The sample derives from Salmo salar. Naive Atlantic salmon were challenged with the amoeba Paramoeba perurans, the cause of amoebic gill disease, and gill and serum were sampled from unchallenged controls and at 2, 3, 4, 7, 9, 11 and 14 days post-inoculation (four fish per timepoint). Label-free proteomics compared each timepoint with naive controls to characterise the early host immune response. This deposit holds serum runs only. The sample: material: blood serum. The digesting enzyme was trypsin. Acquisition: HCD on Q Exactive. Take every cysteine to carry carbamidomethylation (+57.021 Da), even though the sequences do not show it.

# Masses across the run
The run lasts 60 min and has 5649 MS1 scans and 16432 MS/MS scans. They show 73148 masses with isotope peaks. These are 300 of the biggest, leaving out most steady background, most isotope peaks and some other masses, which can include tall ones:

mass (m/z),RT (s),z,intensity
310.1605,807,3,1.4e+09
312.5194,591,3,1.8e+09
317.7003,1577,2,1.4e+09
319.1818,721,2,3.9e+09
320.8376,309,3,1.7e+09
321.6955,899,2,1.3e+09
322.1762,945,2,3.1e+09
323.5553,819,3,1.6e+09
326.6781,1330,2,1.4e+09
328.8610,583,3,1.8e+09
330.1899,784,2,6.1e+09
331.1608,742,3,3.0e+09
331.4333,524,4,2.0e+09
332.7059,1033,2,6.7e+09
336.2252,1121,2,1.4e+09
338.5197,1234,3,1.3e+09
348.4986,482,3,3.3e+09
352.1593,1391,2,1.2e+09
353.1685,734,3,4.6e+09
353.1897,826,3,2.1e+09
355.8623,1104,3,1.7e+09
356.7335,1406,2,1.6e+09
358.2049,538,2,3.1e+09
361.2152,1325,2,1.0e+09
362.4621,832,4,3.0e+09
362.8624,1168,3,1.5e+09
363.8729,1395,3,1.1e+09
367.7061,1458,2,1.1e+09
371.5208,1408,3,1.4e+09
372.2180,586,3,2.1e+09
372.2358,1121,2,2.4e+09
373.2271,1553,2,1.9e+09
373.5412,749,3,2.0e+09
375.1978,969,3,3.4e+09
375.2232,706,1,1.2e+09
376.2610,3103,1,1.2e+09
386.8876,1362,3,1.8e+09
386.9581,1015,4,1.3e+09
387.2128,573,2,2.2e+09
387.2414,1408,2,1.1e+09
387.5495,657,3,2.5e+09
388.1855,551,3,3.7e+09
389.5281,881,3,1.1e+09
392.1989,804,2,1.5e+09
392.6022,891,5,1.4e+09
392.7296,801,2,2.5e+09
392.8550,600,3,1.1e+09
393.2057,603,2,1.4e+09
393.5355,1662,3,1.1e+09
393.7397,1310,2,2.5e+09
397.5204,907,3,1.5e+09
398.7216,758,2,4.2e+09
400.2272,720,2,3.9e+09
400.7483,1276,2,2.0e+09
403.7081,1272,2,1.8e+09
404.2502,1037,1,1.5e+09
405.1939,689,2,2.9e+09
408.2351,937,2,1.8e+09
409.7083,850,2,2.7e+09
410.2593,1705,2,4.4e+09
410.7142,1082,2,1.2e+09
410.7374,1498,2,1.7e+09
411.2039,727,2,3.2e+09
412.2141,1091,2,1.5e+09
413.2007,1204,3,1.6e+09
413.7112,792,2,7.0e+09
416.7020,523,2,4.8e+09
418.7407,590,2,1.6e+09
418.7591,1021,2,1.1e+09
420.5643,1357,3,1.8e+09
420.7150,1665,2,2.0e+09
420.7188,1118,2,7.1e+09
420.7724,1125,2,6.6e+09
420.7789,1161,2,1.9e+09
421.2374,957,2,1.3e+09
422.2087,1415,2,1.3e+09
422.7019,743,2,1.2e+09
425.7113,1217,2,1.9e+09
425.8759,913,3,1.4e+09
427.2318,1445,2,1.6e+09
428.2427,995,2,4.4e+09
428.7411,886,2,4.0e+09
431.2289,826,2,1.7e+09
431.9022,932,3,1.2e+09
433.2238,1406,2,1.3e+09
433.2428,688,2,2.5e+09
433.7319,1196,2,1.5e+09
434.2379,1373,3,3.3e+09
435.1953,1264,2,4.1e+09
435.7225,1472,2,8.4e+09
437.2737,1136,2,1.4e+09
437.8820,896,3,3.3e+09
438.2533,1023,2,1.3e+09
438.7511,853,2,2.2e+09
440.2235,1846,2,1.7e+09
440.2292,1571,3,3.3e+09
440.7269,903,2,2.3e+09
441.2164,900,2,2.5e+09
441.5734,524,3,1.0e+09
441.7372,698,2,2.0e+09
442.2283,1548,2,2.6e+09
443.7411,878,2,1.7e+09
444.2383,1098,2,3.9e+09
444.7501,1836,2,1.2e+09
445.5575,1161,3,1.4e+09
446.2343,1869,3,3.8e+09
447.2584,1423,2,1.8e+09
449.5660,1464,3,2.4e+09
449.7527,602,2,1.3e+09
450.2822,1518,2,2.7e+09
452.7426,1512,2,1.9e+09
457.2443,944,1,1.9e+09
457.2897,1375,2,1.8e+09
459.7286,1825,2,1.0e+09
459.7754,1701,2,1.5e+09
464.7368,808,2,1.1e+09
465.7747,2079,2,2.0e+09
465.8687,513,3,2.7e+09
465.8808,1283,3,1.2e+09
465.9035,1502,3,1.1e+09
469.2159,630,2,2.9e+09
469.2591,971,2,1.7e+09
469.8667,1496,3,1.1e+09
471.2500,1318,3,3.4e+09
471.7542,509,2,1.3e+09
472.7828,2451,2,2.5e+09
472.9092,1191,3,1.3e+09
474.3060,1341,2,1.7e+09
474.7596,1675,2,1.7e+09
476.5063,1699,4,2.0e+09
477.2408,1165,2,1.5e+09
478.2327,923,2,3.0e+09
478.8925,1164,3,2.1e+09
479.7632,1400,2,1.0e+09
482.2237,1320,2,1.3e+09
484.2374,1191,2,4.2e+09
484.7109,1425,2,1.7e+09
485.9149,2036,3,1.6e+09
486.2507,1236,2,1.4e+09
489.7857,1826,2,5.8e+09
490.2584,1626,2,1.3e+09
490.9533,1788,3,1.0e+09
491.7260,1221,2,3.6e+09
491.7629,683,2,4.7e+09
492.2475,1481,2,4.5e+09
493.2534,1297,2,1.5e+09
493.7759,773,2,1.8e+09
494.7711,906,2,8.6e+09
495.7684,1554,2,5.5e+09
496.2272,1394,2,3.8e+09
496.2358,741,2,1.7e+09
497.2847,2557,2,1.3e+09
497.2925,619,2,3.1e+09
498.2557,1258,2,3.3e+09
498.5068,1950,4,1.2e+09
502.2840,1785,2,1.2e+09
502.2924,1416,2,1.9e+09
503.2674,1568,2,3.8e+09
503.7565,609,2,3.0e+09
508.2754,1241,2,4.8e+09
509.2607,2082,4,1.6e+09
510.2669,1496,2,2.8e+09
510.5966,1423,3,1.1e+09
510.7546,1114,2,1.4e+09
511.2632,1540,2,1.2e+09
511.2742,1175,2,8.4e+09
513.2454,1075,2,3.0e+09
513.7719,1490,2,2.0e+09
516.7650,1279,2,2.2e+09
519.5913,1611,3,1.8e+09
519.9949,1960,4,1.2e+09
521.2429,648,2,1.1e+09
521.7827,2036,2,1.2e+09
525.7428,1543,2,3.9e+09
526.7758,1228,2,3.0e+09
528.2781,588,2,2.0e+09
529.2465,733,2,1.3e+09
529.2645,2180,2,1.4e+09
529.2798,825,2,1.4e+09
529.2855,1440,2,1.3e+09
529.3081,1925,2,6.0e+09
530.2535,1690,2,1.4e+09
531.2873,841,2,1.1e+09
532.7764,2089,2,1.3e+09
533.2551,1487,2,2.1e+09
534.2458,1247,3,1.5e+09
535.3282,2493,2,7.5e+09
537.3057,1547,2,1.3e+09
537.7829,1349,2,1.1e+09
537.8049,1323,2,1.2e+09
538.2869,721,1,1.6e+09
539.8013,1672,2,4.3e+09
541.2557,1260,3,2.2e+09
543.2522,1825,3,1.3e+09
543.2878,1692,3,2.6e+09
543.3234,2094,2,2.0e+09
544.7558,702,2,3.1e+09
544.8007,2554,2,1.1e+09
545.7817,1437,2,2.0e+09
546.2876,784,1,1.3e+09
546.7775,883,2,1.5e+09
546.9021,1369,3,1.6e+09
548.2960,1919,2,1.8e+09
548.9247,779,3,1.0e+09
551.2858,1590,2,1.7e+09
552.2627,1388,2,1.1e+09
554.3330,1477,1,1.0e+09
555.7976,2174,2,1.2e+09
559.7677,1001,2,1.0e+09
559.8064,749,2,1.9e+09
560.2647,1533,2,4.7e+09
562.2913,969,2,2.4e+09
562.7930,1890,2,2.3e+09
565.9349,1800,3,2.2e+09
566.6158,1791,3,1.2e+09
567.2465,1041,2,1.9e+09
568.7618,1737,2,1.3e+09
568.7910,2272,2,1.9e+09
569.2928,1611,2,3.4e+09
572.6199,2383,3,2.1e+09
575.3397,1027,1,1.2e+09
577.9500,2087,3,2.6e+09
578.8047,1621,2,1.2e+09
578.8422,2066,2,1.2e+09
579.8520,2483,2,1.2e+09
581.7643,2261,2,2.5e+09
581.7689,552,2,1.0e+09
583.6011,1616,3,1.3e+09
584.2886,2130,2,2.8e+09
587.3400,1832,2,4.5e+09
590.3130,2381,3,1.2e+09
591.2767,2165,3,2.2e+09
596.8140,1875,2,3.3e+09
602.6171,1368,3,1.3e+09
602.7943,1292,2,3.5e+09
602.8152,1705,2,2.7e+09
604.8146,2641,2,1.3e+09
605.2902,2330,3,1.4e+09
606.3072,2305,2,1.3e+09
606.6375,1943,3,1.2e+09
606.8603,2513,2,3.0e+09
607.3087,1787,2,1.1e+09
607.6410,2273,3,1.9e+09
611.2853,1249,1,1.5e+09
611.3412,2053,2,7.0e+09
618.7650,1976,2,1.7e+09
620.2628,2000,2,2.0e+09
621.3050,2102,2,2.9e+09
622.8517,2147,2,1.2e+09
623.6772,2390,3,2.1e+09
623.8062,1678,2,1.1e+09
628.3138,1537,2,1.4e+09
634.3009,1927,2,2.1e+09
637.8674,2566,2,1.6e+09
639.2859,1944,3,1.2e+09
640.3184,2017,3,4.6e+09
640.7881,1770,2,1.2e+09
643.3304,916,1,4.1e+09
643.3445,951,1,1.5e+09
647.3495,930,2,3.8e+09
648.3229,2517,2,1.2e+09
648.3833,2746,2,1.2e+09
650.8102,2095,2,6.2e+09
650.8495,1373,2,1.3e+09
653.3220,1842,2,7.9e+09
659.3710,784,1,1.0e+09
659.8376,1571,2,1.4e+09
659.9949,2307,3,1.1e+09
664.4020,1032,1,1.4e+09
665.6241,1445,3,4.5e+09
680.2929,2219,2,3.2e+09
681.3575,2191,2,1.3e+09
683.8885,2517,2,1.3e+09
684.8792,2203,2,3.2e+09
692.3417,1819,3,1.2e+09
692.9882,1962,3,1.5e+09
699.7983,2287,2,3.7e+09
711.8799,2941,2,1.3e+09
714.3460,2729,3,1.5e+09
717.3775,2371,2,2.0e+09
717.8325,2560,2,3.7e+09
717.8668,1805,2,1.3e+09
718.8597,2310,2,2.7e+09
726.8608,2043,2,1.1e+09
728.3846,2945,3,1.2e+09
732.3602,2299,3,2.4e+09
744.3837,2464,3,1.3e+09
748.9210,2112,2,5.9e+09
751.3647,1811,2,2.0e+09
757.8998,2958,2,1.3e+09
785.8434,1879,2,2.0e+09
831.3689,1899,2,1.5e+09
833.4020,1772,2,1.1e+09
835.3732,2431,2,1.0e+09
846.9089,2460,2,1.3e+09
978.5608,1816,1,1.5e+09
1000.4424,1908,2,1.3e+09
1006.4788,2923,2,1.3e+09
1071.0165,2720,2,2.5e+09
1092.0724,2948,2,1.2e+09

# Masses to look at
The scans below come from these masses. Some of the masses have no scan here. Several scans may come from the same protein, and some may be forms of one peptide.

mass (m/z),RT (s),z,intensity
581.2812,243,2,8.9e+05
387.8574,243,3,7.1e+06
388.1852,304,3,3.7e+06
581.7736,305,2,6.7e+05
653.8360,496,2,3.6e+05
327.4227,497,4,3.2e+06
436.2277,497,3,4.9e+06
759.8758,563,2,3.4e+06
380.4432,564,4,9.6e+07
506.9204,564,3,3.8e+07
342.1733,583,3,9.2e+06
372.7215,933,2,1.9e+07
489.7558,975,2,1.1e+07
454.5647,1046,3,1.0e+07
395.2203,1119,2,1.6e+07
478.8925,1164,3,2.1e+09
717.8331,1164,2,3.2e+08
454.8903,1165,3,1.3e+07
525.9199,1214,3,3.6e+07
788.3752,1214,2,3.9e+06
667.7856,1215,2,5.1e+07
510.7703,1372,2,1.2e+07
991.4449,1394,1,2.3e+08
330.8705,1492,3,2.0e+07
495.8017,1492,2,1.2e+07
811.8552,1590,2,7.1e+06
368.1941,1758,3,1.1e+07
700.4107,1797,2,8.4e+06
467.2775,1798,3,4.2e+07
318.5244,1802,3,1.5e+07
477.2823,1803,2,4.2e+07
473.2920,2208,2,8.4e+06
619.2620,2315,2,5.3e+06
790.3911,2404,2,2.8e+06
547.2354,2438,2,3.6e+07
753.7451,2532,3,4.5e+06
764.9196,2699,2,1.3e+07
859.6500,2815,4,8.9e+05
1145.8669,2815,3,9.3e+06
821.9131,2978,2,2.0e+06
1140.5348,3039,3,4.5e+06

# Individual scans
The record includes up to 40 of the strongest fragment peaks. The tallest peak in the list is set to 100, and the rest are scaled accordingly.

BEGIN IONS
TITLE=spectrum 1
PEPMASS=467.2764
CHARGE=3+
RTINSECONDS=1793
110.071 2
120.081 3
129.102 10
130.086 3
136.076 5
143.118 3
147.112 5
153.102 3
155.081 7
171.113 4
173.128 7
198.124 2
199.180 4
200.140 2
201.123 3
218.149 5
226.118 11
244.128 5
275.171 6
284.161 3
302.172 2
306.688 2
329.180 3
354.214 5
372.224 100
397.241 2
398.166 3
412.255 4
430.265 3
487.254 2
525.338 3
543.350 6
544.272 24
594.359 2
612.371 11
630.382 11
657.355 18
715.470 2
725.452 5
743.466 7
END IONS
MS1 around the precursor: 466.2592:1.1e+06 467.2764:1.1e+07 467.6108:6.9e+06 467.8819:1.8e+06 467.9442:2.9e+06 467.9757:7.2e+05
Candidates:
#1 KTVTLSIIGDPGAK (0.99)
Peak labels: y1-18 (129.102), y1-17 (130.086), internal-IG-28 (143.118), y1 (147.112), internal-PG (155.081), internal-IG (171.113), y2-18 (200.140), y2-17 (201.123), y2 (218.149), internal-PGA (226.118), y5^2 (244.128), y3 (275.171), internal-TVT-18 (284.161), internal-TVT (302.172), b6-18^2 (306.688), y7^2 (329.180), y4-18 (354.214), y4 (372.224), b4-18 (412.255), b4 (430.265), y5 (487.254), b5-18 (525.338), b5 (543.350), y6 (544.272), b6-18 (612.371), b6 (630.382), y7 (657.355), a7 (715.470), b7-18 (725.452), b7 (743.466)

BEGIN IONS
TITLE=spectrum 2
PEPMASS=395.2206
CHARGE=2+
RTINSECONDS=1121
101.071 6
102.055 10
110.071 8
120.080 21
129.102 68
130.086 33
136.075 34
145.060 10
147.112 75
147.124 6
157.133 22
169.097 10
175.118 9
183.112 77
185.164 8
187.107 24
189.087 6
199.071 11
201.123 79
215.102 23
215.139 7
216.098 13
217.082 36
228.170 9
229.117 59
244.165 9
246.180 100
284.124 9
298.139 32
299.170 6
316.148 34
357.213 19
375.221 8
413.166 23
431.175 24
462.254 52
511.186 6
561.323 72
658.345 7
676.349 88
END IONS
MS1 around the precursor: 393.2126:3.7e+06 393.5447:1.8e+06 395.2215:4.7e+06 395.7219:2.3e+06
Candidates:
#1 LDVSEVK (0.99)
Peak labels: imm. E (102.055), y1-18 (129.102), y1-17 (130.086), y1 (147.112), internal-VS-18 (169.097), internal-VS (187.107), internal-SE-28 (189.087), internal-SE-18 (199.071), a2 (201.123), internal-DV (215.102), internal-SE (217.082), y2-18 (228.170), b2 (229.117), y2 (246.180), internal-VSE-18 (298.139), internal-VSE (316.148), y3-18 (357.213), y3 (375.221), internal-DVSE (431.175), y4 (462.254), y5 (561.323), y6-18 (658.345), y6 (676.349)

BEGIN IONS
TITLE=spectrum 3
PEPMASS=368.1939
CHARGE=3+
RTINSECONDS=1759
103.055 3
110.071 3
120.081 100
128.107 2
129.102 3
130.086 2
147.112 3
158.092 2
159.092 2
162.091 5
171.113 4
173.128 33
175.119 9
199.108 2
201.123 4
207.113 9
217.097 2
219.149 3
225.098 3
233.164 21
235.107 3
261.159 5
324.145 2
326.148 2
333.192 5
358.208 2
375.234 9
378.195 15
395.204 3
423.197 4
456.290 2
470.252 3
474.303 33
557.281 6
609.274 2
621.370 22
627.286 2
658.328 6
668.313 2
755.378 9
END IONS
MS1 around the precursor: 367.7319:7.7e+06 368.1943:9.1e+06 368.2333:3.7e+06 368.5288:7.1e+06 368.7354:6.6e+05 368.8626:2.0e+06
Candidates:
#1 FSIPTSHWK (0.99)
Peak labels: imm. H (110.071), imm. F (120.081), y1-18 (129.102), y1-17 (130.086), y1 (147.112), imm. W (159.092), internal-PT-28 (171.113), internal-SI-28 (173.128), internal-PT (199.108), internal-SI (201.123), a2 (207.113), b2-18 (217.097), internal-SH (225.098), b2 (235.107), internal-HW (324.145), internal-TSH (326.148), y2 (333.192), y6^2 (378.195), internal-PTSH (423.197), y3 (470.252), y4 (557.281), internal-PTSHW (609.274), y5 (658.328), y6 (755.378)

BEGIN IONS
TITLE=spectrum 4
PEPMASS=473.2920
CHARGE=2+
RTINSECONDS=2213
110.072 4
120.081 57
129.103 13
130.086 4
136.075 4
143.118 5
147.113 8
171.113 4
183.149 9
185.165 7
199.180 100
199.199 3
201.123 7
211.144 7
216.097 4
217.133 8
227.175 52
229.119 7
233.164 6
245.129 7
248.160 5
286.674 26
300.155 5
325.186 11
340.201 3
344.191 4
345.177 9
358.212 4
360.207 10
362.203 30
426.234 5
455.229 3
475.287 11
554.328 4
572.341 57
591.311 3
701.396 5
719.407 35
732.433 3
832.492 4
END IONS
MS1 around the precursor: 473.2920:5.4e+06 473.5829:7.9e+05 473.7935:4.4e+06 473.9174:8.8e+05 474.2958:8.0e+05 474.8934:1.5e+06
Candidates:
#1 LLFPINTK (0.99)
Peak labels: imm. F (120.081), y1-18 (129.103), y1-17 (130.086), y1 (147.113), internal-PI-28 (183.149), a2 (199.180), internal-PI (211.144), internal-NT (216.097), internal-FP-28 (217.133), b2 (227.175), internal-FP (245.129), y2 (248.160), y5^2 (286.674), internal-PIN (325.186), y3-18 (344.191), y3-17 (345.177), internal-LFP (358.212), y6^2 (360.207), y3 (362.203), internal-PINT (426.234), y4 (475.287), y5-18 (554.328), y5 (572.341), y6-18 (701.396), y6 (719.407), y7 (832.492)

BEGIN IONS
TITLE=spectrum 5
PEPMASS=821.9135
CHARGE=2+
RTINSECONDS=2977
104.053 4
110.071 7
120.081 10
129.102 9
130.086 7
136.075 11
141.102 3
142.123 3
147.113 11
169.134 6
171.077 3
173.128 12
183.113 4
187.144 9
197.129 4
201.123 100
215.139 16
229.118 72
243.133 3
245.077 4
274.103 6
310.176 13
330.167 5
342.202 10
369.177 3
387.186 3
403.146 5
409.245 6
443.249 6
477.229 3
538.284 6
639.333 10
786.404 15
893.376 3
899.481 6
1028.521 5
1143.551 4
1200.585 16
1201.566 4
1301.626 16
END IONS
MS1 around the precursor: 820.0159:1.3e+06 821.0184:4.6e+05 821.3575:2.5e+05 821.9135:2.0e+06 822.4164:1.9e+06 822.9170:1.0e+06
Candidates:
#1 DIITGDELFTEVYK (0.99)
Peak labels: imm. F (120.081), y1-18 (129.102), y1-17 (130.086), imm. Y (136.075), y1 (147.113), internal-IT-28 (187.144), internal-IT-18 (197.129), a2 (201.123), internal-IT (215.139), b2 (229.118), internal-EL (243.133), internal-DE (245.077), internal-TGD (274.103), y2 (310.176), internal-TEV (330.167), b3 (342.202), internal-ITGD (387.186), internal-TGDE (403.146), y3 (409.245), b4 (443.249), y4 (538.284), y5 (639.333), y6 (786.404), y7 (899.481), y8 (1028.521), y9 (1143.551), y10 (1200.585), y11 (1301.626)

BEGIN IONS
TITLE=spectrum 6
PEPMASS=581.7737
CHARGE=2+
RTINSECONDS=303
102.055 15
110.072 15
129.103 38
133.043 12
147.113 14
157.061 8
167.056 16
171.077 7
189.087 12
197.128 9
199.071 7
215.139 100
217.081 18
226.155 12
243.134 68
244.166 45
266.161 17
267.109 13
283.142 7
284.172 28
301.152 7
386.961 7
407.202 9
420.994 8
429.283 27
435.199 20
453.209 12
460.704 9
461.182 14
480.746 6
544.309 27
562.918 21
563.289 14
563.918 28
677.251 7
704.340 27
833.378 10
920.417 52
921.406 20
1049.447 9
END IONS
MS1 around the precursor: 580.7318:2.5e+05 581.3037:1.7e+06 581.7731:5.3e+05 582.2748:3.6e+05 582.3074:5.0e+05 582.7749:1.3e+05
Candidates:
#1 LESECN(deam)GKPK (0.99)
Peak labels: imm. E (102.055), y1-18 (129.103), imm. C(cam) (133.043), y1 (147.113), internal-ES-28 (189.087), internal-ES-18 (199.071), a2 (215.139), internal-ES (217.081), y2-18 (226.155), b2 (243.134), y2 (244.166), internal-N(deam)GK (301.152), y4 (429.283), internal-CN(deam)GK (461.182), y5 (544.309), y6 (704.340), y7 (833.378), y8 (920.417)

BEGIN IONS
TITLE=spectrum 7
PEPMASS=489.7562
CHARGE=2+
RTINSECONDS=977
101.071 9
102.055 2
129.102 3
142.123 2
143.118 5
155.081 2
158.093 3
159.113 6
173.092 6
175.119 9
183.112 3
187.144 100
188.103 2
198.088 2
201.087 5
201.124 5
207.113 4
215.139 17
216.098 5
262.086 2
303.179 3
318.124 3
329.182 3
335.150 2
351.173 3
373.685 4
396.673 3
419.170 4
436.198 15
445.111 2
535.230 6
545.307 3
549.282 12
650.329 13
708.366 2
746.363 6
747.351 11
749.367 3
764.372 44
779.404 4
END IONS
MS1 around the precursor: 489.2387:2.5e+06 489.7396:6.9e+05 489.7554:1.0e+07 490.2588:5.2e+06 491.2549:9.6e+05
Candidates:
#1 TLNTITCR (0.99)
Peak labels: y1-17 (158.093), y1 (175.119), a2 (187.144), internal-NT-28 (188.103), internal-NT-18 (198.088), b2 (215.139), internal-NT (216.098), internal-TC (262.086), y2-17 (318.124), b3 (329.182), y2 (335.150), y6-18^2 (373.685), y3-17 (419.170), y3 (436.198), y4 (549.282), y5 (650.329), y6-18 (746.363), y6-17 (747.351), y6 (764.372)

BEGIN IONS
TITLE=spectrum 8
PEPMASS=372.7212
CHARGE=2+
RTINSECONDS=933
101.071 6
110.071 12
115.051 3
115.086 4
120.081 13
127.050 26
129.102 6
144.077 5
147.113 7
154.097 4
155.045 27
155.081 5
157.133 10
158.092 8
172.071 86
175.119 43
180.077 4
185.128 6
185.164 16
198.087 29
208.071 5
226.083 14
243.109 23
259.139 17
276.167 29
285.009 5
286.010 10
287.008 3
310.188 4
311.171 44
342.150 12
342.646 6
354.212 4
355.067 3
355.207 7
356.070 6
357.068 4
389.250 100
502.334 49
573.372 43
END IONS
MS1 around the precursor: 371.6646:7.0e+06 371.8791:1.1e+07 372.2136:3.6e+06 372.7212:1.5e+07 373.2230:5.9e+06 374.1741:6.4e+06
Candidates:
#1 GNALLTR (0.99)
Peak labels: a2 (144.077), b2-17 (155.045), internal-AL-28 (157.133), y1-17 (158.092), b2 (172.071), y1 (175.119), internal-AL (185.128), b3-17 (226.083), b3 (243.109), y2-17 (259.139), y2 (276.167), y3 (389.250), y4 (502.334), y5 (573.372)

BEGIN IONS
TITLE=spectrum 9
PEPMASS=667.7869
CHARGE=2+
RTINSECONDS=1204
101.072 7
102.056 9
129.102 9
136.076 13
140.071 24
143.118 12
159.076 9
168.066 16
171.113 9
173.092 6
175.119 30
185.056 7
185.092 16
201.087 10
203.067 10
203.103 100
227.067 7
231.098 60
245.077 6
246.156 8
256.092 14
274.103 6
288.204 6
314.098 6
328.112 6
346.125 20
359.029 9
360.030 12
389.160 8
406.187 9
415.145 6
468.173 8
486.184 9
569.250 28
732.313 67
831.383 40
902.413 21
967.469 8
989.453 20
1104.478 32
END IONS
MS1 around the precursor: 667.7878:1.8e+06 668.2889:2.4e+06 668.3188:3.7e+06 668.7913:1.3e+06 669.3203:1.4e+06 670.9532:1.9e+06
Candidates:
#1 TEDSAVYYCAR (0.99)
Peak labels: imm. E (102.056), imm. Y (136.076), internal-AV-28 (143.118), internal-SA (159.076), internal-AV (171.113), y1 (175.119), internal-DS-18 (185.056), internal-DS (203.067), a2 (203.103), internal-ED-18 (227.067), b2 (231.098), internal-ED (245.077), y2 (246.156), internal-DSA-18 (256.092), internal-DSA (274.103), b3-18 (328.112), b3 (346.125), y3-17 (389.160), y3 (406.187), b4-18 (415.145), b5-18 (486.184), y4 (569.250), y5 (732.313), y6 (831.383), y7 (902.413), y8 (989.453), y9 (1104.478)

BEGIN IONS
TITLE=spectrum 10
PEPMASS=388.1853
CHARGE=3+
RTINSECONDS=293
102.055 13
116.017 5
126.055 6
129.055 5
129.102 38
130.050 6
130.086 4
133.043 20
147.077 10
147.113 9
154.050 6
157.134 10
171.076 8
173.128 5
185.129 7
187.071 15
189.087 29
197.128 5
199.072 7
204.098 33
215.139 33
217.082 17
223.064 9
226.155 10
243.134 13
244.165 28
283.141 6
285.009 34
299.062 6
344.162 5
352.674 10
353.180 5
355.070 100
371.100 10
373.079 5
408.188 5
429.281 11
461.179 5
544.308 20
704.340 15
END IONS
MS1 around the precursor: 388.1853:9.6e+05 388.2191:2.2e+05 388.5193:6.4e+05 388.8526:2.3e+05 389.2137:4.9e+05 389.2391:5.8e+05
Same neutral mass as scan 6, at another charge and at about the same time. Shared peaks include scan 6's b2, y1, y2, y4, y5 and y6.
Candidates:
#1 LESECN(deam)GKPK (0.99)
Peak labels: imm. E (102.055), y1-18 (129.102), y1-17 (130.086), imm. C(cam) (133.043), y1 (147.113), a2 (215.139), y2-18 (226.155), b2 (243.134), y2 (244.165), y6-17^2 (344.162), y6^2 (352.674), y7-18^2 (408.188), y4 (429.281), internal-CN(deam)GK (461.179), y5 (544.308), y6 (704.340)

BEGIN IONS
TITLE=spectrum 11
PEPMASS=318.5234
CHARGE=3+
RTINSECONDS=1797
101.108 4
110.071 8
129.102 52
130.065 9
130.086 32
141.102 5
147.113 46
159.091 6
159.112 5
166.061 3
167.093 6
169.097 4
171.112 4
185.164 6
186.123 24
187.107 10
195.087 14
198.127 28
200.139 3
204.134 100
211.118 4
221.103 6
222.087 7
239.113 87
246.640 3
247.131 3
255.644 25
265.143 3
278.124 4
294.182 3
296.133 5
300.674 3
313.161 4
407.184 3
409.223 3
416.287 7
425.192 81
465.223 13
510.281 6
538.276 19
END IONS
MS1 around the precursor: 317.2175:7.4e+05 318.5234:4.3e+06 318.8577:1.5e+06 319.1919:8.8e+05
Candidates:
#1 THWLVLGK (0.99)
Peak labels: imm. K (101.108), imm. H (110.071), y1-18 (129.102), y1-17 (130.086), y1 (147.113), imm. W (159.091), y3^2 (159.112), internal-LG (171.112), y2-18 (186.123), y2-17 (187.107), y2 (204.134), a2 (211.118), b2-18 (221.103), b2 (239.113), b3-18 (407.184), y4 (416.287), b3 (425.192), a4 (510.281), b4 (538.276)

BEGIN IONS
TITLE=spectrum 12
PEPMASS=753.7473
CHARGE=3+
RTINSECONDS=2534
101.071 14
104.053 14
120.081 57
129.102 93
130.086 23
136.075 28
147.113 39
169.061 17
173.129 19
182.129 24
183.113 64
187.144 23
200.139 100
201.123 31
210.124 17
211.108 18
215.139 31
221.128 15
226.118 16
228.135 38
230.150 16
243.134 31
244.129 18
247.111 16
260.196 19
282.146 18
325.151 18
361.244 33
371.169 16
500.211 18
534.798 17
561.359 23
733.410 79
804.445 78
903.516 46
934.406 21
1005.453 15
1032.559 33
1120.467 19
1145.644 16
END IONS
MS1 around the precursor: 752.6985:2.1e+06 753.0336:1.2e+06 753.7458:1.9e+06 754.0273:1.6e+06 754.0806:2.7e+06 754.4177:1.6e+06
Candidates:
#1 QVGGMTKPTTIIEVAGDTVTLK (0.90)
Peak labels: a1 (101.071), imm. M (104.053), y1-18 (129.102), y1-17 (130.086), y1 (147.113), internal-TV-28 (173.129), internal-TV-18 (183.113), internal-TI-28 (187.144), a2 (200.139), internal-TV (201.123), b2-18 (210.124), b2-17 (211.108), internal-TI (215.139), b2 (228.135), internal-TK (230.150), internal-IE (243.134), y2 (260.196), b4-17 (325.151), y3 (361.244), y5 (561.359), y7 (733.410), y8 (804.445), y9 (903.516), y10 (1032.559), y11 (1145.644)

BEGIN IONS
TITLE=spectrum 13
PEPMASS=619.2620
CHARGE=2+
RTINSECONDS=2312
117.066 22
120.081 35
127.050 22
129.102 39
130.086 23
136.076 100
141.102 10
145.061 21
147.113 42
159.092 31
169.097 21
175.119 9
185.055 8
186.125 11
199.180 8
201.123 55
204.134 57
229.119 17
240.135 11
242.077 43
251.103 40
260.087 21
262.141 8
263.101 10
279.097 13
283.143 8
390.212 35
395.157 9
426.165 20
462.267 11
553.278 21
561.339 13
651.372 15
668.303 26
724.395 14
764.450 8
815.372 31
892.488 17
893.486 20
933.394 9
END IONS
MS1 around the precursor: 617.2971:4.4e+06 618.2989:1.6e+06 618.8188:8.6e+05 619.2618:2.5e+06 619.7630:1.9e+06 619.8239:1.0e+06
Candidates:
#1 GSDYFDYWGK (0.99)
Peak labels: a2 (117.066), imm. F (120.081), b2-18 (127.050), y1-18 (129.102), y1-17 (130.086), imm. Y (136.076), b2 (145.061), y1 (147.113), imm. W (159.092), y2-18 (186.125), y2 (204.134), b3-18 (242.077), internal-DY-28 (251.103), b3 (260.087), internal-FD (263.101), internal-DY (279.097), y3 (390.212), internal-DYF (426.165), y4 (553.278), y5 (668.303), y6 (815.372)

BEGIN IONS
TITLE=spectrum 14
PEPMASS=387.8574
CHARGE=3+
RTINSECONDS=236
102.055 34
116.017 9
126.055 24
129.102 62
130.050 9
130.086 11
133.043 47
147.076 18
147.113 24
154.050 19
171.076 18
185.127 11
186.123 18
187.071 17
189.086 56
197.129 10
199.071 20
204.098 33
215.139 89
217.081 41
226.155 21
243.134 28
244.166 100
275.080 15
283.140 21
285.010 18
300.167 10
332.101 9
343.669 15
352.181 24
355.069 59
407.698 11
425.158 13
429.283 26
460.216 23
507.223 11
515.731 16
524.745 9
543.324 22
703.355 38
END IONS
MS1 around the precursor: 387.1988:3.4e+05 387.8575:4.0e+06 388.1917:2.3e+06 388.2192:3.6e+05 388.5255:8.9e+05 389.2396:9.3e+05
Relative to scan 6, the neutral mass is about 0.98 Da lighter. Recurring here: that scan's b2, y1, y2 and y4. Moved by the same mass: scan 6's y5 to 543.324, y6 to 703.355.
Candidates:
#1 LESECNGKPK (0.99)
Peak labels: imm. E (102.055), y1-18 (129.102), y1-17 (130.086), imm. C(cam) (133.043), y1 (147.113), internal-GK (186.123), internal-ES-28 (189.086), internal-ES-18 (199.071), a2 (215.139), internal-ES (217.081), y2-18 (226.155), b2 (243.134), y2 (244.166), internal-CN (275.080), internal-NGK (300.167), internal-CNG (332.101), y6-17^2 (343.669), y6^2 (352.181), y7-18^2 (407.698), y4 (429.283), y8^2 (460.216), y9-18^2 (515.731), y9^2 (524.745), y5 (543.324), y6 (703.355)

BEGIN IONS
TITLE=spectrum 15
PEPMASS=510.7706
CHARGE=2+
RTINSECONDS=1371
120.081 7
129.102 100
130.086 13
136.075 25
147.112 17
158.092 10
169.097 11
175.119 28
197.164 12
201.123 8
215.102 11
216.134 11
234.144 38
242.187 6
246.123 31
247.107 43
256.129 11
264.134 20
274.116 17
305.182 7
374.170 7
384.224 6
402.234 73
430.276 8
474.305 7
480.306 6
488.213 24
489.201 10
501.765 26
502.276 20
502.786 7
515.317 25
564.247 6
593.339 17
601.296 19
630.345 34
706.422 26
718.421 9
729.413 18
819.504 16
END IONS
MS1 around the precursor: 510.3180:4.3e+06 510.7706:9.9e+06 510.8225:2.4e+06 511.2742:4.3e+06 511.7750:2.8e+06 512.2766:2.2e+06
Candidates:
#1 QYVDLPASK (0.99)
Peak labels: y1-18 (129.102), y1-17 (130.086), imm. Y (136.075), y1 (147.112), internal-PA (169.097), internal-VD (215.102), y2-18 (216.134), y2 (234.144), internal-PAS (256.129), a2 (264.134), b2-18 (274.116), y3 (305.182), b3-17 (374.170), y4-18 (384.224), y4 (402.234), b4-18 (488.213), b4-17 (489.201), precursor-18^2 (501.765), y5 (515.317), b5-18 (601.296), y6 (630.345), y7 (729.413)

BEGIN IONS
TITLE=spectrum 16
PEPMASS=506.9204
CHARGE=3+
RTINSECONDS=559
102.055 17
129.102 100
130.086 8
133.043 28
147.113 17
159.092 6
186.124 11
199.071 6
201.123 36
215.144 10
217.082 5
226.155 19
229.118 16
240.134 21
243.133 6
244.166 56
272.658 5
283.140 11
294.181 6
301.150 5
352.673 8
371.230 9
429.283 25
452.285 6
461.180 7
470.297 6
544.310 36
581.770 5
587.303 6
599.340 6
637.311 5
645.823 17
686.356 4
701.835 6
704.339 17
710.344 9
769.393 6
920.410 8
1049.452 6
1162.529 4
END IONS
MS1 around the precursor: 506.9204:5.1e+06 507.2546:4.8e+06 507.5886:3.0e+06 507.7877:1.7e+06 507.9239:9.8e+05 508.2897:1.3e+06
Against scan 10, this peptide measures about 356.21 Da heavier. Shared peaks include that scan's y1, y2, y4, y5, y6 and y6^2. Moved by the same mass: scan 10's b2 to 599.340 (b5 here).
Candidates:
#1 VEKLESECN(deam)GKPK (0.99)
Peak labels: imm. E (102.055), y1-18 (129.102), y1-17 (130.086), imm. C(cam) (133.043), y1 (147.113), internal-GK (186.124), internal-ES-18 (199.071), a2 (201.123), y4^2 (215.144), internal-ES (217.082), y2-18 (226.155), b2 (229.118), internal-LE (243.133), y2 (244.166), y5^2 (272.658), internal-N(deam)GK (301.150), y6^2 (352.673), internal-EKL (371.230), y4 (429.283), b4-18 (452.285), internal-CN(deam)GK (461.180), b4 (470.297), y5 (544.310), y10^2 (581.770), b5 (599.340), y11-17^2 (637.311), y11^2 (645.823), y12-17^2 (701.835), y6 (704.339), y12^2 (710.344), y8 (920.410), y9 (1049.452)

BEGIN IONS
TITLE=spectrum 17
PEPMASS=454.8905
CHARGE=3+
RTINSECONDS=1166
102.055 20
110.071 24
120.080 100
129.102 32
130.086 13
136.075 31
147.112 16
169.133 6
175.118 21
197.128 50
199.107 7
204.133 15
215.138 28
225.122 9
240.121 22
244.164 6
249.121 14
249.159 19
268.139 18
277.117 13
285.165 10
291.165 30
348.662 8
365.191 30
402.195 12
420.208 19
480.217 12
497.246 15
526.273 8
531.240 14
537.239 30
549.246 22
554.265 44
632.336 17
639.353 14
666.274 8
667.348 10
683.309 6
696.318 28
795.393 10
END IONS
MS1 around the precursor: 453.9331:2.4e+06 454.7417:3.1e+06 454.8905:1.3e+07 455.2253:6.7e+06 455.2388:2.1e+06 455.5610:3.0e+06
Candidates:
#1 QRPN(deam)GIFEESGK (0.95)
Peak labels: imm. E (102.055), imm. F (120.080), y1-18 (129.102), y1-17 (130.086), y1 (147.112), y2 (204.133), b4-18^2 (240.121), internal-FE-28 (249.121), b2-17 (268.139), internal-FE (277.117), b2 (285.165), y3 (291.165), y6^2 (348.662), b3-17 (365.191), y4-18 (402.195), y4 (420.208), b4-17 (480.217), b4 (497.246), a5 (526.273), y5-18 (531.240), b5-17 (537.239), y5 (549.246), b5 (554.265), a6 (639.353), b6 (667.348), y6 (696.318)

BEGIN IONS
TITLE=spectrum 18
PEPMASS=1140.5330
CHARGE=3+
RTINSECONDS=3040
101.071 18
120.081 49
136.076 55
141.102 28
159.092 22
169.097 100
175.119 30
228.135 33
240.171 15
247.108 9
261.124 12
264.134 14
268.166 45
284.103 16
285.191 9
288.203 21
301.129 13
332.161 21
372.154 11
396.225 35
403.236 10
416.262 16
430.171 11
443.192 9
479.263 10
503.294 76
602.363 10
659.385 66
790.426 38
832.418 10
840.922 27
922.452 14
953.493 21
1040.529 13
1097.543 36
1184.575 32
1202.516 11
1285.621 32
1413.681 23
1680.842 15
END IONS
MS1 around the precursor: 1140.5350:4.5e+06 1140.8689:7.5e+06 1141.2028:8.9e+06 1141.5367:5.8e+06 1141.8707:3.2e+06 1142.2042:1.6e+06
Candidates:
#1 WNEQGGNSLTDFVQYPAVQTSGSYMGVSQLR (0.99)
Peak labels: imm. Q (101.071), imm. F (120.081), imm. Y (136.076), internal-PA-28 (141.102), imm. W (159.092), internal-PA (169.097), y1 (175.119), internal-VQ (228.135), internal-YP (261.124), internal-PAV (268.166), b2-17 (284.103), y2 (288.203), b2 (301.129), internal-YPA (332.161), internal-NEQ (372.154), internal-PAVQ (396.225), y3 (416.262), b3 (430.171), y4 (503.294), y5 (602.363), y6 (659.385), y7 (790.426), y16-17^2 (832.418), y16^2 (840.922), y17^2 (922.452), y8 (953.493), y9 (1040.529), y10 (1097.543), y11 (1184.575), b11 (1202.516), y12 (1285.621), y13 (1413.681), y16 (1680.842)

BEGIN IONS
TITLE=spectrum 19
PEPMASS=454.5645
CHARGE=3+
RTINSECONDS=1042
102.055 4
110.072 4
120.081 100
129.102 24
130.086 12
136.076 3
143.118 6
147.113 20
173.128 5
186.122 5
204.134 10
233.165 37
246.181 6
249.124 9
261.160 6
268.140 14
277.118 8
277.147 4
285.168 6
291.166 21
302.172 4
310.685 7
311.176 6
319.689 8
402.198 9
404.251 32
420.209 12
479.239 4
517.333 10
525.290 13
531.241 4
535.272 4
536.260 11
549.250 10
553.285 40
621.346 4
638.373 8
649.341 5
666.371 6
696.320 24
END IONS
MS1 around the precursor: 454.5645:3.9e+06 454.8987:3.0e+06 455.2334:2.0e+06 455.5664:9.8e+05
Relative to scan 17, this peptide measures about 0.98 Da lighter. Shared peaks include that scan's b2, y1, y2, y3, y4, y5 and y6. Shifted by that mass: scan 17's b5 to 553.285, b6 to 666.371.
Candidates:
#1 QRPNGIFEESGK (0.99)
Peak labels: imm. E (102.055), imm. F (120.081), y1-18 (129.102), y1-17 (130.086), y1 (147.113), y2-18 (186.122), y2 (204.134), internal-IF-28 (233.165), internal-FE-28 (249.124), internal-IF (261.160), b2-17 (268.140), internal-FE (277.118), b5^2 (277.147), b2 (285.168), y3 (291.166), y4-18 (402.198), y4 (420.209), b4-17 (479.239), a5 (525.290), y5-18 (531.241), b5-18 (535.272), b9^2 (536.260), y5 (549.250), b5 (553.285), a6 (638.373), b6-17 (649.341), b6 (666.371), y6 (696.320)

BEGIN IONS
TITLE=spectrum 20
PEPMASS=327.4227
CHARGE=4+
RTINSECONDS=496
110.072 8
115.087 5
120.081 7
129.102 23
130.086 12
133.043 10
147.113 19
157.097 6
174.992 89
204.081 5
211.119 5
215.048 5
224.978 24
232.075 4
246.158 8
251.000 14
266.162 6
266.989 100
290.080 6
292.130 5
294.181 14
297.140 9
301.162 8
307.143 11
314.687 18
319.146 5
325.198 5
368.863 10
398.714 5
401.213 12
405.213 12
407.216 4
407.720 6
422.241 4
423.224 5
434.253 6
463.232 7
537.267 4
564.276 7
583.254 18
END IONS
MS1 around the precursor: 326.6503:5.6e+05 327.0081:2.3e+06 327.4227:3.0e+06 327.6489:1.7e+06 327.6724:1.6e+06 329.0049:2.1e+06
Candidates:
#1 SPARPPHTGVCK (0.99)
Peak labels: imm. H (110.072), y1-18 (129.102), y1-17 (130.086), imm. C(cam) (133.043), y1 (147.113), a2 (157.097), b9^3 (301.162), y2 (307.143), y11^3 (407.216), y4 (463.232), y5 (564.276)

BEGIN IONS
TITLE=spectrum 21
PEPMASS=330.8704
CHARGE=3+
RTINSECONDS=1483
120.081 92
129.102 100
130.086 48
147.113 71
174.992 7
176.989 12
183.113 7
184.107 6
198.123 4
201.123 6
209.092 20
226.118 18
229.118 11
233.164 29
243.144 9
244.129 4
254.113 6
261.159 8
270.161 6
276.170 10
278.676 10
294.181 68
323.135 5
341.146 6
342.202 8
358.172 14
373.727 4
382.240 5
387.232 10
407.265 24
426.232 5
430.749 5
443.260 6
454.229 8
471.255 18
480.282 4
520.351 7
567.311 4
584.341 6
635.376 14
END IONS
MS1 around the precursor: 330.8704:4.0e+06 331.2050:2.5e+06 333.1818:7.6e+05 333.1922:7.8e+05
Candidates:
#1 LNKDILFK (0.99)
Peak labels: imm. F (120.081), y1-18 (129.102), y1-17 (130.086), y1 (147.113), internal-DI-28 (201.123), internal-DI (229.118), internal-LF-28 (233.164), internal-NK (243.144), internal-KD (244.129), internal-LF (261.159), y2-18 (276.170), y2 (294.181), internal-DIL (342.202), internal-NKD (358.172), y6-17^2 (373.727), y6^2 (382.240), y3 (407.265), y7-17^2 (430.749), a4 (443.260), b4-17 (454.229), b4 (471.255), y4 (520.351), b5-17 (567.311), b5 (584.341), y5 (635.376)

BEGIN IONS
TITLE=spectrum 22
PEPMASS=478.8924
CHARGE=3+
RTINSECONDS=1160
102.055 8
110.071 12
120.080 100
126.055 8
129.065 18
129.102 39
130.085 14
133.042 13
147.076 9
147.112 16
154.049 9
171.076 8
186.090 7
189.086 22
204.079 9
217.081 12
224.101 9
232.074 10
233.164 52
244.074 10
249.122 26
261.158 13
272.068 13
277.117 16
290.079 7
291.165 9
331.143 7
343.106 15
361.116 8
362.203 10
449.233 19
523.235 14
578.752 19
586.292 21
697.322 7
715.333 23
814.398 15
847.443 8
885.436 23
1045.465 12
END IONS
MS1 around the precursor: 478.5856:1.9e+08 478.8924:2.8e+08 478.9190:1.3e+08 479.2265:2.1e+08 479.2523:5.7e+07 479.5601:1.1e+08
Candidates:
#1 IFECAVEHSAGSK (0.99)
Peak labels: imm. E (102.055), imm. H (110.071), imm. F (120.080), internal-AG (129.065), y1-18 (129.102), y1-17 (130.085), imm. C(cam) (133.042), y1 (147.112), internal-CA-28 (204.079), internal-CA (232.074), a2 (233.164), internal-FE-28 (249.122), b2 (261.158), internal-EC-18 (272.068), internal-FE (277.117), internal-EC (290.079), y3 (291.165), internal-CAV (331.143), internal-ECA-18 (343.106), internal-ECA (361.116), y4 (362.203), y5 (449.233), y10^2 (523.235), y11-18^2 (578.752), y6 (586.292), y7-18 (697.322), y7 (715.333), y8 (814.398), y9 (885.436), y10 (1045.465)

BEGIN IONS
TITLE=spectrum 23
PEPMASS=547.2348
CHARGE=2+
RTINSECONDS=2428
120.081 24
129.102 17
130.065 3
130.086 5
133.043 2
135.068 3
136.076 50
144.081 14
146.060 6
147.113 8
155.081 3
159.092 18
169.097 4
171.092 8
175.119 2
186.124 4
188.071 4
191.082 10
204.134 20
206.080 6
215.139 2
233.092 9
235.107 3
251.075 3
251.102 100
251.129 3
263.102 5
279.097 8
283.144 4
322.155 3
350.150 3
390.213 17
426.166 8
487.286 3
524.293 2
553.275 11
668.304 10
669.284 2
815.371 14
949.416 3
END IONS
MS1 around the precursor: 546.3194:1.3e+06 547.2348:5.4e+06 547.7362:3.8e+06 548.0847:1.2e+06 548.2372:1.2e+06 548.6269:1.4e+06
Relative to scan 13, the neutral mass is about 144.05 Da lighter. Recurring here: scan 13's y1, y2, y3, y4, y5 and y6.
Candidates:
#1 DYFDYWGK (0.99)
Peak labels: imm. F (120.081), y1-18 (129.102), y1-17 (130.086), imm. Y (136.076), y1 (147.113), imm. W (159.092), y2-18 (186.124), y2 (204.134), internal-FD-28 (235.107), a2 (251.102), internal-FD (263.102), b2 (279.097), internal-YW-28 (322.155), internal-YW (350.150), y3 (390.213), b3 (426.166), y4 (553.275), y5 (668.304), y6 (815.371)

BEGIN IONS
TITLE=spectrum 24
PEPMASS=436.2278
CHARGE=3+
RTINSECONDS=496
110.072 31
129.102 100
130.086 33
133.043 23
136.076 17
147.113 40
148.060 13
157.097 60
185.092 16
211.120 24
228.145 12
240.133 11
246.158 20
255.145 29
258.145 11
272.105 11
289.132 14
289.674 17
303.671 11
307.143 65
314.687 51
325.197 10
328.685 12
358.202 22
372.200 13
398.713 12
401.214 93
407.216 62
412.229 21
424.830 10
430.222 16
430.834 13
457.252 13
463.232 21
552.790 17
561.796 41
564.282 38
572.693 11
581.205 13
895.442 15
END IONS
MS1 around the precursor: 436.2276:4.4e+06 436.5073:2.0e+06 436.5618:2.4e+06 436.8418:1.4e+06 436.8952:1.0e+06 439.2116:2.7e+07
The same neutral mass as scan 20, at another charge and at about the same time. Shared peaks include scan 20's y1, y2, y4, y5 and y11^3.
Candidates:
#1 SPARPPHTGVCK (0.99)
Peak labels: imm. H (110.072), y1-18 (129.102), y1-17 (130.086), imm. C(cam) (133.043), y1 (147.113), a2 (157.097), b2 (185.092), internal-AR (228.145), internal-TGV-18 (240.133), b5^2 (255.145), internal-TGV (258.145), y2-18 (289.132), b6^2 (303.671), y2 (307.143), internal-PAR (325.197), b7^2 (372.200), y11^3 (407.216), b4 (412.229), precursor-18^3 (430.222), y4 (463.232), y10-18^2 (552.790), y10^2 (561.796), y5 (564.282), y8 (895.442)

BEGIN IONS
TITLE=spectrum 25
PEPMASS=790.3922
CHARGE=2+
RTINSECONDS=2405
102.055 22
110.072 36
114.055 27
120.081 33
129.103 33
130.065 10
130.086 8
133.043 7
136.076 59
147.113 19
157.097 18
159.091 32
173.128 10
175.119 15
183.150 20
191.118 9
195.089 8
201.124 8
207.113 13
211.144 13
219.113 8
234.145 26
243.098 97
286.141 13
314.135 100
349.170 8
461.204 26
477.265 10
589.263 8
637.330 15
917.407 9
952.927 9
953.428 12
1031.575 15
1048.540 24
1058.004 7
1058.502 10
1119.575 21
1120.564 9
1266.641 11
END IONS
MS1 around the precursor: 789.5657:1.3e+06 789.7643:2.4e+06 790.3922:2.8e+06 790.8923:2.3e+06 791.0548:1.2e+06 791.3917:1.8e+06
Candidates:
#1 (ac)-AEAFAGTWNLKDSK (0.99)
Peak labels: imm. E (102.055), b1 (114.055), imm. F (120.081), y1-18 (129.103), y1-17 (130.086), y1 (147.113), imm. W (159.091), internal-AF-28 (191.118), internal-AF (219.113), y2 (234.145), b2 (243.098), a3 (286.141), b3 (314.135), y3 (349.170), b4 (461.204), y4 (477.265), b6 (589.263), y9 (1048.540), y10 (1119.575), y11 (1266.641)

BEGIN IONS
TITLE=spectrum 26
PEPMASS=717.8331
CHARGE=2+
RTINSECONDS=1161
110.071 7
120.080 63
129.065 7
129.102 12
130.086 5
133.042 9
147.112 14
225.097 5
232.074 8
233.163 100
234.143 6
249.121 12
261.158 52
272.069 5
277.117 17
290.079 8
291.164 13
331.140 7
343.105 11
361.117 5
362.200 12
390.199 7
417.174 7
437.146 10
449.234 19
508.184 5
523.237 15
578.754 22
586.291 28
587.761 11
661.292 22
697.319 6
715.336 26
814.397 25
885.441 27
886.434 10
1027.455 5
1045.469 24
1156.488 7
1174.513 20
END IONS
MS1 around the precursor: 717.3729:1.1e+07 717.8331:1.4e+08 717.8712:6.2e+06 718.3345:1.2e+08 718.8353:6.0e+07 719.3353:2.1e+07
The same neutral mass as scan 22, in a different charge state and at about the same time. Recurring here: that scan's y4, y5, y6, y7, y8, y9, y10 and y10^2.
Candidates:
#1 IFECAVEHSAGSK (0.90)
Peak labels: imm. H (110.071), imm. F (120.080), internal-AG (129.065), y1-18 (129.102), y1-17 (130.086), imm. C(cam) (133.042), y1 (147.112), internal-HS (225.097), internal-CA (232.074), a2 (233.163), y2 (234.143), internal-FE-28 (249.121), b2 (261.158), internal-EC-18 (272.069), internal-FE (277.117), internal-EC (290.079), y3 (291.164), internal-CAV (331.140), internal-ECA-18 (343.105), internal-ECA (361.117), y4 (362.200), b3 (390.199), internal-FEC (437.146), y5 (449.234), internal-FECA (508.184), y10^2 (523.237), y11-18^2 (578.754), y6 (586.291), y11^2 (587.761), y12^2 (661.292), y7-18 (697.319), y7 (715.336), y8 (814.397), y9 (885.441), y10-18 (1027.455), y10 (1045.469), y11-18 (1156.488), y11 (1174.513)

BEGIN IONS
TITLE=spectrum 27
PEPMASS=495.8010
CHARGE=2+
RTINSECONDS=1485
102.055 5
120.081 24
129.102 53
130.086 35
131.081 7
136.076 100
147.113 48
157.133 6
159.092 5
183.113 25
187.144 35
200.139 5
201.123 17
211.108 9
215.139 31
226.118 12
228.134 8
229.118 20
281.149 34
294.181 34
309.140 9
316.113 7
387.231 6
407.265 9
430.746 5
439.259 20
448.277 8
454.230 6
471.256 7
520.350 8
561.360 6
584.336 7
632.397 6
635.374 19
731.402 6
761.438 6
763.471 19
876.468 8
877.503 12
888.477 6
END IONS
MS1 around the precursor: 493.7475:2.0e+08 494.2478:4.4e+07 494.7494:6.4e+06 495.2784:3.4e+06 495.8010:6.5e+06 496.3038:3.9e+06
The same neutral mass as scan 21, at another charge and at about the same time. Shared peaks include scan 21's b4, b5, y1, y2, y3, y4 and y5.
Candidates:
#1 LNKDILFK (0.99)
Peak labels: imm. F (120.081), y1-18 (129.102), y1-17 (130.086), y1 (147.113), a2 (200.139), b2-17 (211.108), b2 (228.134), y2 (294.181), y3 (407.265), y7-17^2 (430.746), y7^2 (439.259), b4-17 (454.230), b4 (471.256), y4 (520.350), b5 (584.336), y5 (635.374), y6 (763.471)

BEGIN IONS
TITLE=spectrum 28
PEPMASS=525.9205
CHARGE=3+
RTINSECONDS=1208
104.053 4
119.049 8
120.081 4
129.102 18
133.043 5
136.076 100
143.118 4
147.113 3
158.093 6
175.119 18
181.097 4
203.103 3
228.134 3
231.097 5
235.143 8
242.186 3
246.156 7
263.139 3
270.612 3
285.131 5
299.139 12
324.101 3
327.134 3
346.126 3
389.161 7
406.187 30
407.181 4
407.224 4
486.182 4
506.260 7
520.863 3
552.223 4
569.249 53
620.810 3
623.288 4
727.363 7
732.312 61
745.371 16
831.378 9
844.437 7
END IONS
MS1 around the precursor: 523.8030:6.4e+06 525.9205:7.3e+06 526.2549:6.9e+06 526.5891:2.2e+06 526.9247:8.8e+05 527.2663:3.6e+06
Compared with scan 9, this peptide measures about 241.18 Da heavier. Recurring here: that scan's y1, y2, y3, y4, y5 and y6.
Candidates:
#1 LKTEDSAVYYCAR (0.98)
Peak labels: imm. C(cam) (133.043), imm. Y (136.076), y1-17 (158.093), y1 (175.119), internal-TE-28 (203.103), internal-TE (231.097), internal-VY-28 (235.143), b2 (242.186), y2 (246.156), internal-VY (263.139), y4^2 (285.131), internal-YY-28 (299.139), internal-YC (324.101), internal-YY (327.134), internal-TED (346.126), y3-17 (389.161), y3 (406.187), y4-17 (552.223), y4 (569.249), b7-18 (727.363), y5 (732.312), b7 (745.371), y6 (831.378), b8 (844.437)

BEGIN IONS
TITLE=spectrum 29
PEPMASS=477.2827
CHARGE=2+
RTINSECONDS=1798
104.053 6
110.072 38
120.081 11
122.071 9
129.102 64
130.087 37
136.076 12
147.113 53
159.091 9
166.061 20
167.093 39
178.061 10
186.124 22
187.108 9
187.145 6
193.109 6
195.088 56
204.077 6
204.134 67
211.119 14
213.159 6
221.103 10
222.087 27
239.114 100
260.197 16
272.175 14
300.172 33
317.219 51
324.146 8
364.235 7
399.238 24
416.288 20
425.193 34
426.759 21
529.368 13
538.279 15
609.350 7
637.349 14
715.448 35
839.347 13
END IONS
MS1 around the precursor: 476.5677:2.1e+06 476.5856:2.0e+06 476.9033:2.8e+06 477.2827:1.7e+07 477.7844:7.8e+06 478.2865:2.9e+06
The same neutral mass as scan 11, in a different charge state and at about the same time. Shared peaks include scan 11's b2, b3, b4, y1, y2 and y4.
Candidates:
#1 THWLVLGK (0.99)
Peak labels: imm. H (110.072), y1-18 (129.102), y1-17 (130.087), y1 (147.113), imm. W (159.091), y2-18 (186.124), y2-17 (187.108), y2 (204.134), a2 (211.119), internal-LV (213.159), b2-18 (221.103), b2 (239.114), internal-WL-28 (272.175), internal-WL (300.172), y3 (317.219), internal-HW (324.146), internal-WLV (399.238), y4 (416.288), b3 (425.193), y7^2 (426.759), y5 (529.368), b4 (538.279), a5 (609.350), b5 (637.349), y6 (715.448)

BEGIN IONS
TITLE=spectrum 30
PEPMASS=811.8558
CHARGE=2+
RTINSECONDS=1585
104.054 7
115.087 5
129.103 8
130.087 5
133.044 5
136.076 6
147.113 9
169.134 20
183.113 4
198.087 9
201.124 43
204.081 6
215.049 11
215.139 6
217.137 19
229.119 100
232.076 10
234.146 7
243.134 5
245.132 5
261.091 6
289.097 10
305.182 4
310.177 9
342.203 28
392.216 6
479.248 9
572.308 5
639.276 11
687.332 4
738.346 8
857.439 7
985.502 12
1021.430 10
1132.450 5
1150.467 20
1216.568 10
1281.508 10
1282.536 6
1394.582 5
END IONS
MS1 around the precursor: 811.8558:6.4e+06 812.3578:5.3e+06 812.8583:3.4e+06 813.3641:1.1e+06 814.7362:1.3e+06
Candidates: not identified

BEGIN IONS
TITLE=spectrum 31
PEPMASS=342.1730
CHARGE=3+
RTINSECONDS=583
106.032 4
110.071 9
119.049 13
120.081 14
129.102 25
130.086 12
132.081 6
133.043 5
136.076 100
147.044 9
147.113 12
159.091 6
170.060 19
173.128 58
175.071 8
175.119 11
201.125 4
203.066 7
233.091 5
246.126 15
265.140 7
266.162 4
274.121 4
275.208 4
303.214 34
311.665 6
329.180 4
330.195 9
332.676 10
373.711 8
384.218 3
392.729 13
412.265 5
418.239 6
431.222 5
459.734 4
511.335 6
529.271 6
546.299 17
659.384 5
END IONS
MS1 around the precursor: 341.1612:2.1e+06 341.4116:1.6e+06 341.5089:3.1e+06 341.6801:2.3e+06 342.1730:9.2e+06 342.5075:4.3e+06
Candidates: unknown

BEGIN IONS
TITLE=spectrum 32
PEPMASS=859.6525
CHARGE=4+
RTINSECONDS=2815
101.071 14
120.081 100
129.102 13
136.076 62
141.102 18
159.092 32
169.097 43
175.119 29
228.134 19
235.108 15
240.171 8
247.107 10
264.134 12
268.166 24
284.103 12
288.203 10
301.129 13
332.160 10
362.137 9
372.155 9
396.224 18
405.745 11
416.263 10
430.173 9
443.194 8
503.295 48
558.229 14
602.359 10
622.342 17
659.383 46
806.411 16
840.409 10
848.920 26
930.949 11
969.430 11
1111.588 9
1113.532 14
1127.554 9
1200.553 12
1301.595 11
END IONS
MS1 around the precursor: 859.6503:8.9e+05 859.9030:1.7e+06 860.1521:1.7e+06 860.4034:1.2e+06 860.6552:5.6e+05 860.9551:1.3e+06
Compared with scan 18, the neutral mass is about 16.00 Da heavier. The peaks in common include that scan's b2, b3, y1, y2, y3, y4, y5 and y6. Shifted by that mass, divided by the ion's charge: scan 18's y7 to 806.411, y10 to 1113.532, y11 to 1200.553, y16^2 to 848.920.
Candidates:
#1 WNEQGGNSLTDFVQYPAVQTSGSYM(ox)GVSQLR (0.90)
Peak labels: imm. Q (101.071), imm. F (120.081), imm. Y (136.076), internal-PA-28 (141.102), imm. W (159.092), internal-PA (169.097), y1 (175.119), internal-VQ (228.134), internal-PAV (268.166), b2-17 (284.103), y2 (288.203), b2 (301.129), internal-YPA (332.160), internal-PAVQ (396.224), y3 (416.263), b3 (430.173), y4 (503.295), b4 (558.229), y5 (602.359), y6 (659.383), y7 (806.411), y16-17^2 (840.409), y16^2 (848.920), y10 (1113.532), y11 (1200.553), y12 (1301.595)

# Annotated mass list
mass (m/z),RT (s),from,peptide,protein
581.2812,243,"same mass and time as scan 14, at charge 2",LESECNGKPK,Cerebellin-2 (A0ABM3CYA5)
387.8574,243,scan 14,LESECNGKPK,Cerebellin-2 (A0ABM3CYA5)
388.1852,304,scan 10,LESECN(deam)GKPK,Cerebellin-2 (A0ABM3CYA5)
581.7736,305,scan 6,LESECN(deam)GKPK,Cerebellin-2 (A0ABM3CYA5)
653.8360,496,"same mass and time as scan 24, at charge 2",SPARPPHTGVCK,Cysteine-rich motor neuron 1 protein (A0A1S3T5U8)
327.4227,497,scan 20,SPARPPHTGVCK,Cysteine-rich motor neuron 1 protein (A0A1S3T5U8)
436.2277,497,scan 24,SPARPPHTGVCK,Cysteine-rich motor neuron 1 protein (A0A1S3T5U8)
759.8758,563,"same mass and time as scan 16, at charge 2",VEKLESECN(deam)GKPK,Cerebellin-2 (A0ABM3CYA5)
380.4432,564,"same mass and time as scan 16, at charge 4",VEKLESECN(deam)GKPK,Cerebellin-2 (A0ABM3CYA5)
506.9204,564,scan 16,VEKLESECN(deam)GKPK,Cerebellin-2 (A0ABM3CYA5)
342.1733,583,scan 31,not assigned,-
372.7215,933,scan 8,GNALLTR,LOW QUALITY PROTEIN: complement C3 (A0A1S3PMF1)
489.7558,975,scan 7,TLNTITCR,LOW QUALITY PROTEIN: uncharacterized protein (A0ABM3EK03)
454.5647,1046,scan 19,QRPNGIFEESGK,LOW QUALITY PROTEIN: complement C3 (A0A1S3PMF1)
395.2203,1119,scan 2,LDVSEVK,LOW QUALITY PROTEIN: complement C3 (A0A1S3PMF1)
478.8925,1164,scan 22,IFECAVEHSAGSK,LOW QUALITY PROTEIN: uncharacterized protein (A0ABM3EK03)
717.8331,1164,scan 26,IFECAVEHSAGSK,LOW QUALITY PROTEIN: uncharacterized protein (A0ABM3EK03)
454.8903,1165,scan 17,QRPN(deam)GIFEESGK,LOW QUALITY PROTEIN: complement C3 (A0A1S3PMF1)
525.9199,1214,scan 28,LKTEDSAVYYCAR,LOW QUALITY PROTEIN: uncharacterized protein (A0ABM3EK03)
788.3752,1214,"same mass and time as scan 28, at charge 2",LKTEDSAVYYCAR,LOW QUALITY PROTEIN: uncharacterized protein (A0ABM3EK03)
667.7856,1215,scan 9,TEDSAVYYCAR,LOW QUALITY PROTEIN: uncharacterized protein (A0ABM3EK03)
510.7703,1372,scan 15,QYVDLPASK,LOW QUALITY PROTEIN: uncharacterized protein (A0ABM3EK03)
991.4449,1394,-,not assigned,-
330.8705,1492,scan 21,LNKDILFK,LOW QUALITY PROTEIN: complement C3 (A0A1S3PMF1)
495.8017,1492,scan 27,LNKDILFK,LOW QUALITY PROTEIN: complement C3 (A0A1S3PMF1)
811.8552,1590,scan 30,not assigned,-
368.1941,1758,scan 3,FSIPTSHWK,LOW QUALITY PROTEIN: uncharacterized protein (A0ABM3EK03)
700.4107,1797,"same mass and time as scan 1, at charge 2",KTVTLSIIGDPGAK,LOW QUALITY PROTEIN: complement C3 (A0A1S3PMF1)
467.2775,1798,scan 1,KTVTLSIIGDPGAK,LOW QUALITY PROTEIN: complement C3 (A0A1S3PMF1)
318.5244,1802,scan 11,THWLVLGK,LOW QUALITY PROTEIN: complement C3 (A0A1S3PMF1)
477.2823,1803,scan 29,THWLVLGK,LOW QUALITY PROTEIN: complement C3 (A0A1S3PMF1)
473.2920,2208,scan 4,LLFPINTK,Cerebellin-2 (A0ABM3CYA5)
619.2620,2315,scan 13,GSDYFDYWGK,LOW QUALITY PROTEIN: uncharacterized protein (A0ABM3EK03)
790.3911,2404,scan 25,(ac)-AEAFAGTWNLKDSK,fabp3
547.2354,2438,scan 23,DYFDYWGK,LOW QUALITY PROTEIN: uncharacterized protein (A0ABM3EK03)
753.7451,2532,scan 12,QVGGMTKPTTIIEVAGDTVTLK,fabp3
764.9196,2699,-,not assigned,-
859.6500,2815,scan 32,WNEQGGNSLTDFVQYPAVQTSGSYM(ox)GVSQLR,LOW QUALITY PROTEIN: uncharacterized protein (A0ABM3EK03)
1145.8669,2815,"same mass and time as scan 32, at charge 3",WNEQGGNSLTDFVQYPAVQTSGSYM(ox)GVSQLR,LOW QUALITY PROTEIN: uncharacterized protein (A0ABM3EK03)
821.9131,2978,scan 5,DIITGDELFTEVYK,TCTP
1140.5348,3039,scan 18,WNEQGGNSLTDFVQYPAVQTSGSYMGVSQLR,LOW QUALITY PROTEIN: uncharacterized protein (A0ABM3EK03)

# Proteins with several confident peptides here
- Scans 1, 2, 8, 11, 17, 19, 21, 27 and 29: 6 peptides of LOW QUALITY PROTEIN: complement C3 (LOC106586139, A0A1S3PMF1). These scans cover residues 571-584, 1098-1109, 1186-1193, 1200-1207, 1301-1307 and 1510-1516 of its 1649 residues.
- Scans 3, 7, 9, 13, 15, 18, 22, 23, 26, 28 and 32: 9 peptides of LOW QUALITY PROTEIN: uncharacterized protein (LOC106601675, A0ABM3EK03). These scans cover residues 100-112, 117-126, 174-204, 214-226, 423-430, 500-508 and 517-525 of its 2529 residues.
- Scans 4, 6, 10, 14 and 16: 3 peptides of Cerebellin-2 (LOC123727253, A0ABM3CYA5). These scans cover residues 78-90 and 222-229 of its 229 residues.
- Scans 12 and 25: 2 peptides of Fatty acid-binding protein, heart (fabp3, Q6R758). These scans cover residues 2-15 and 32-53 of its 133 residues.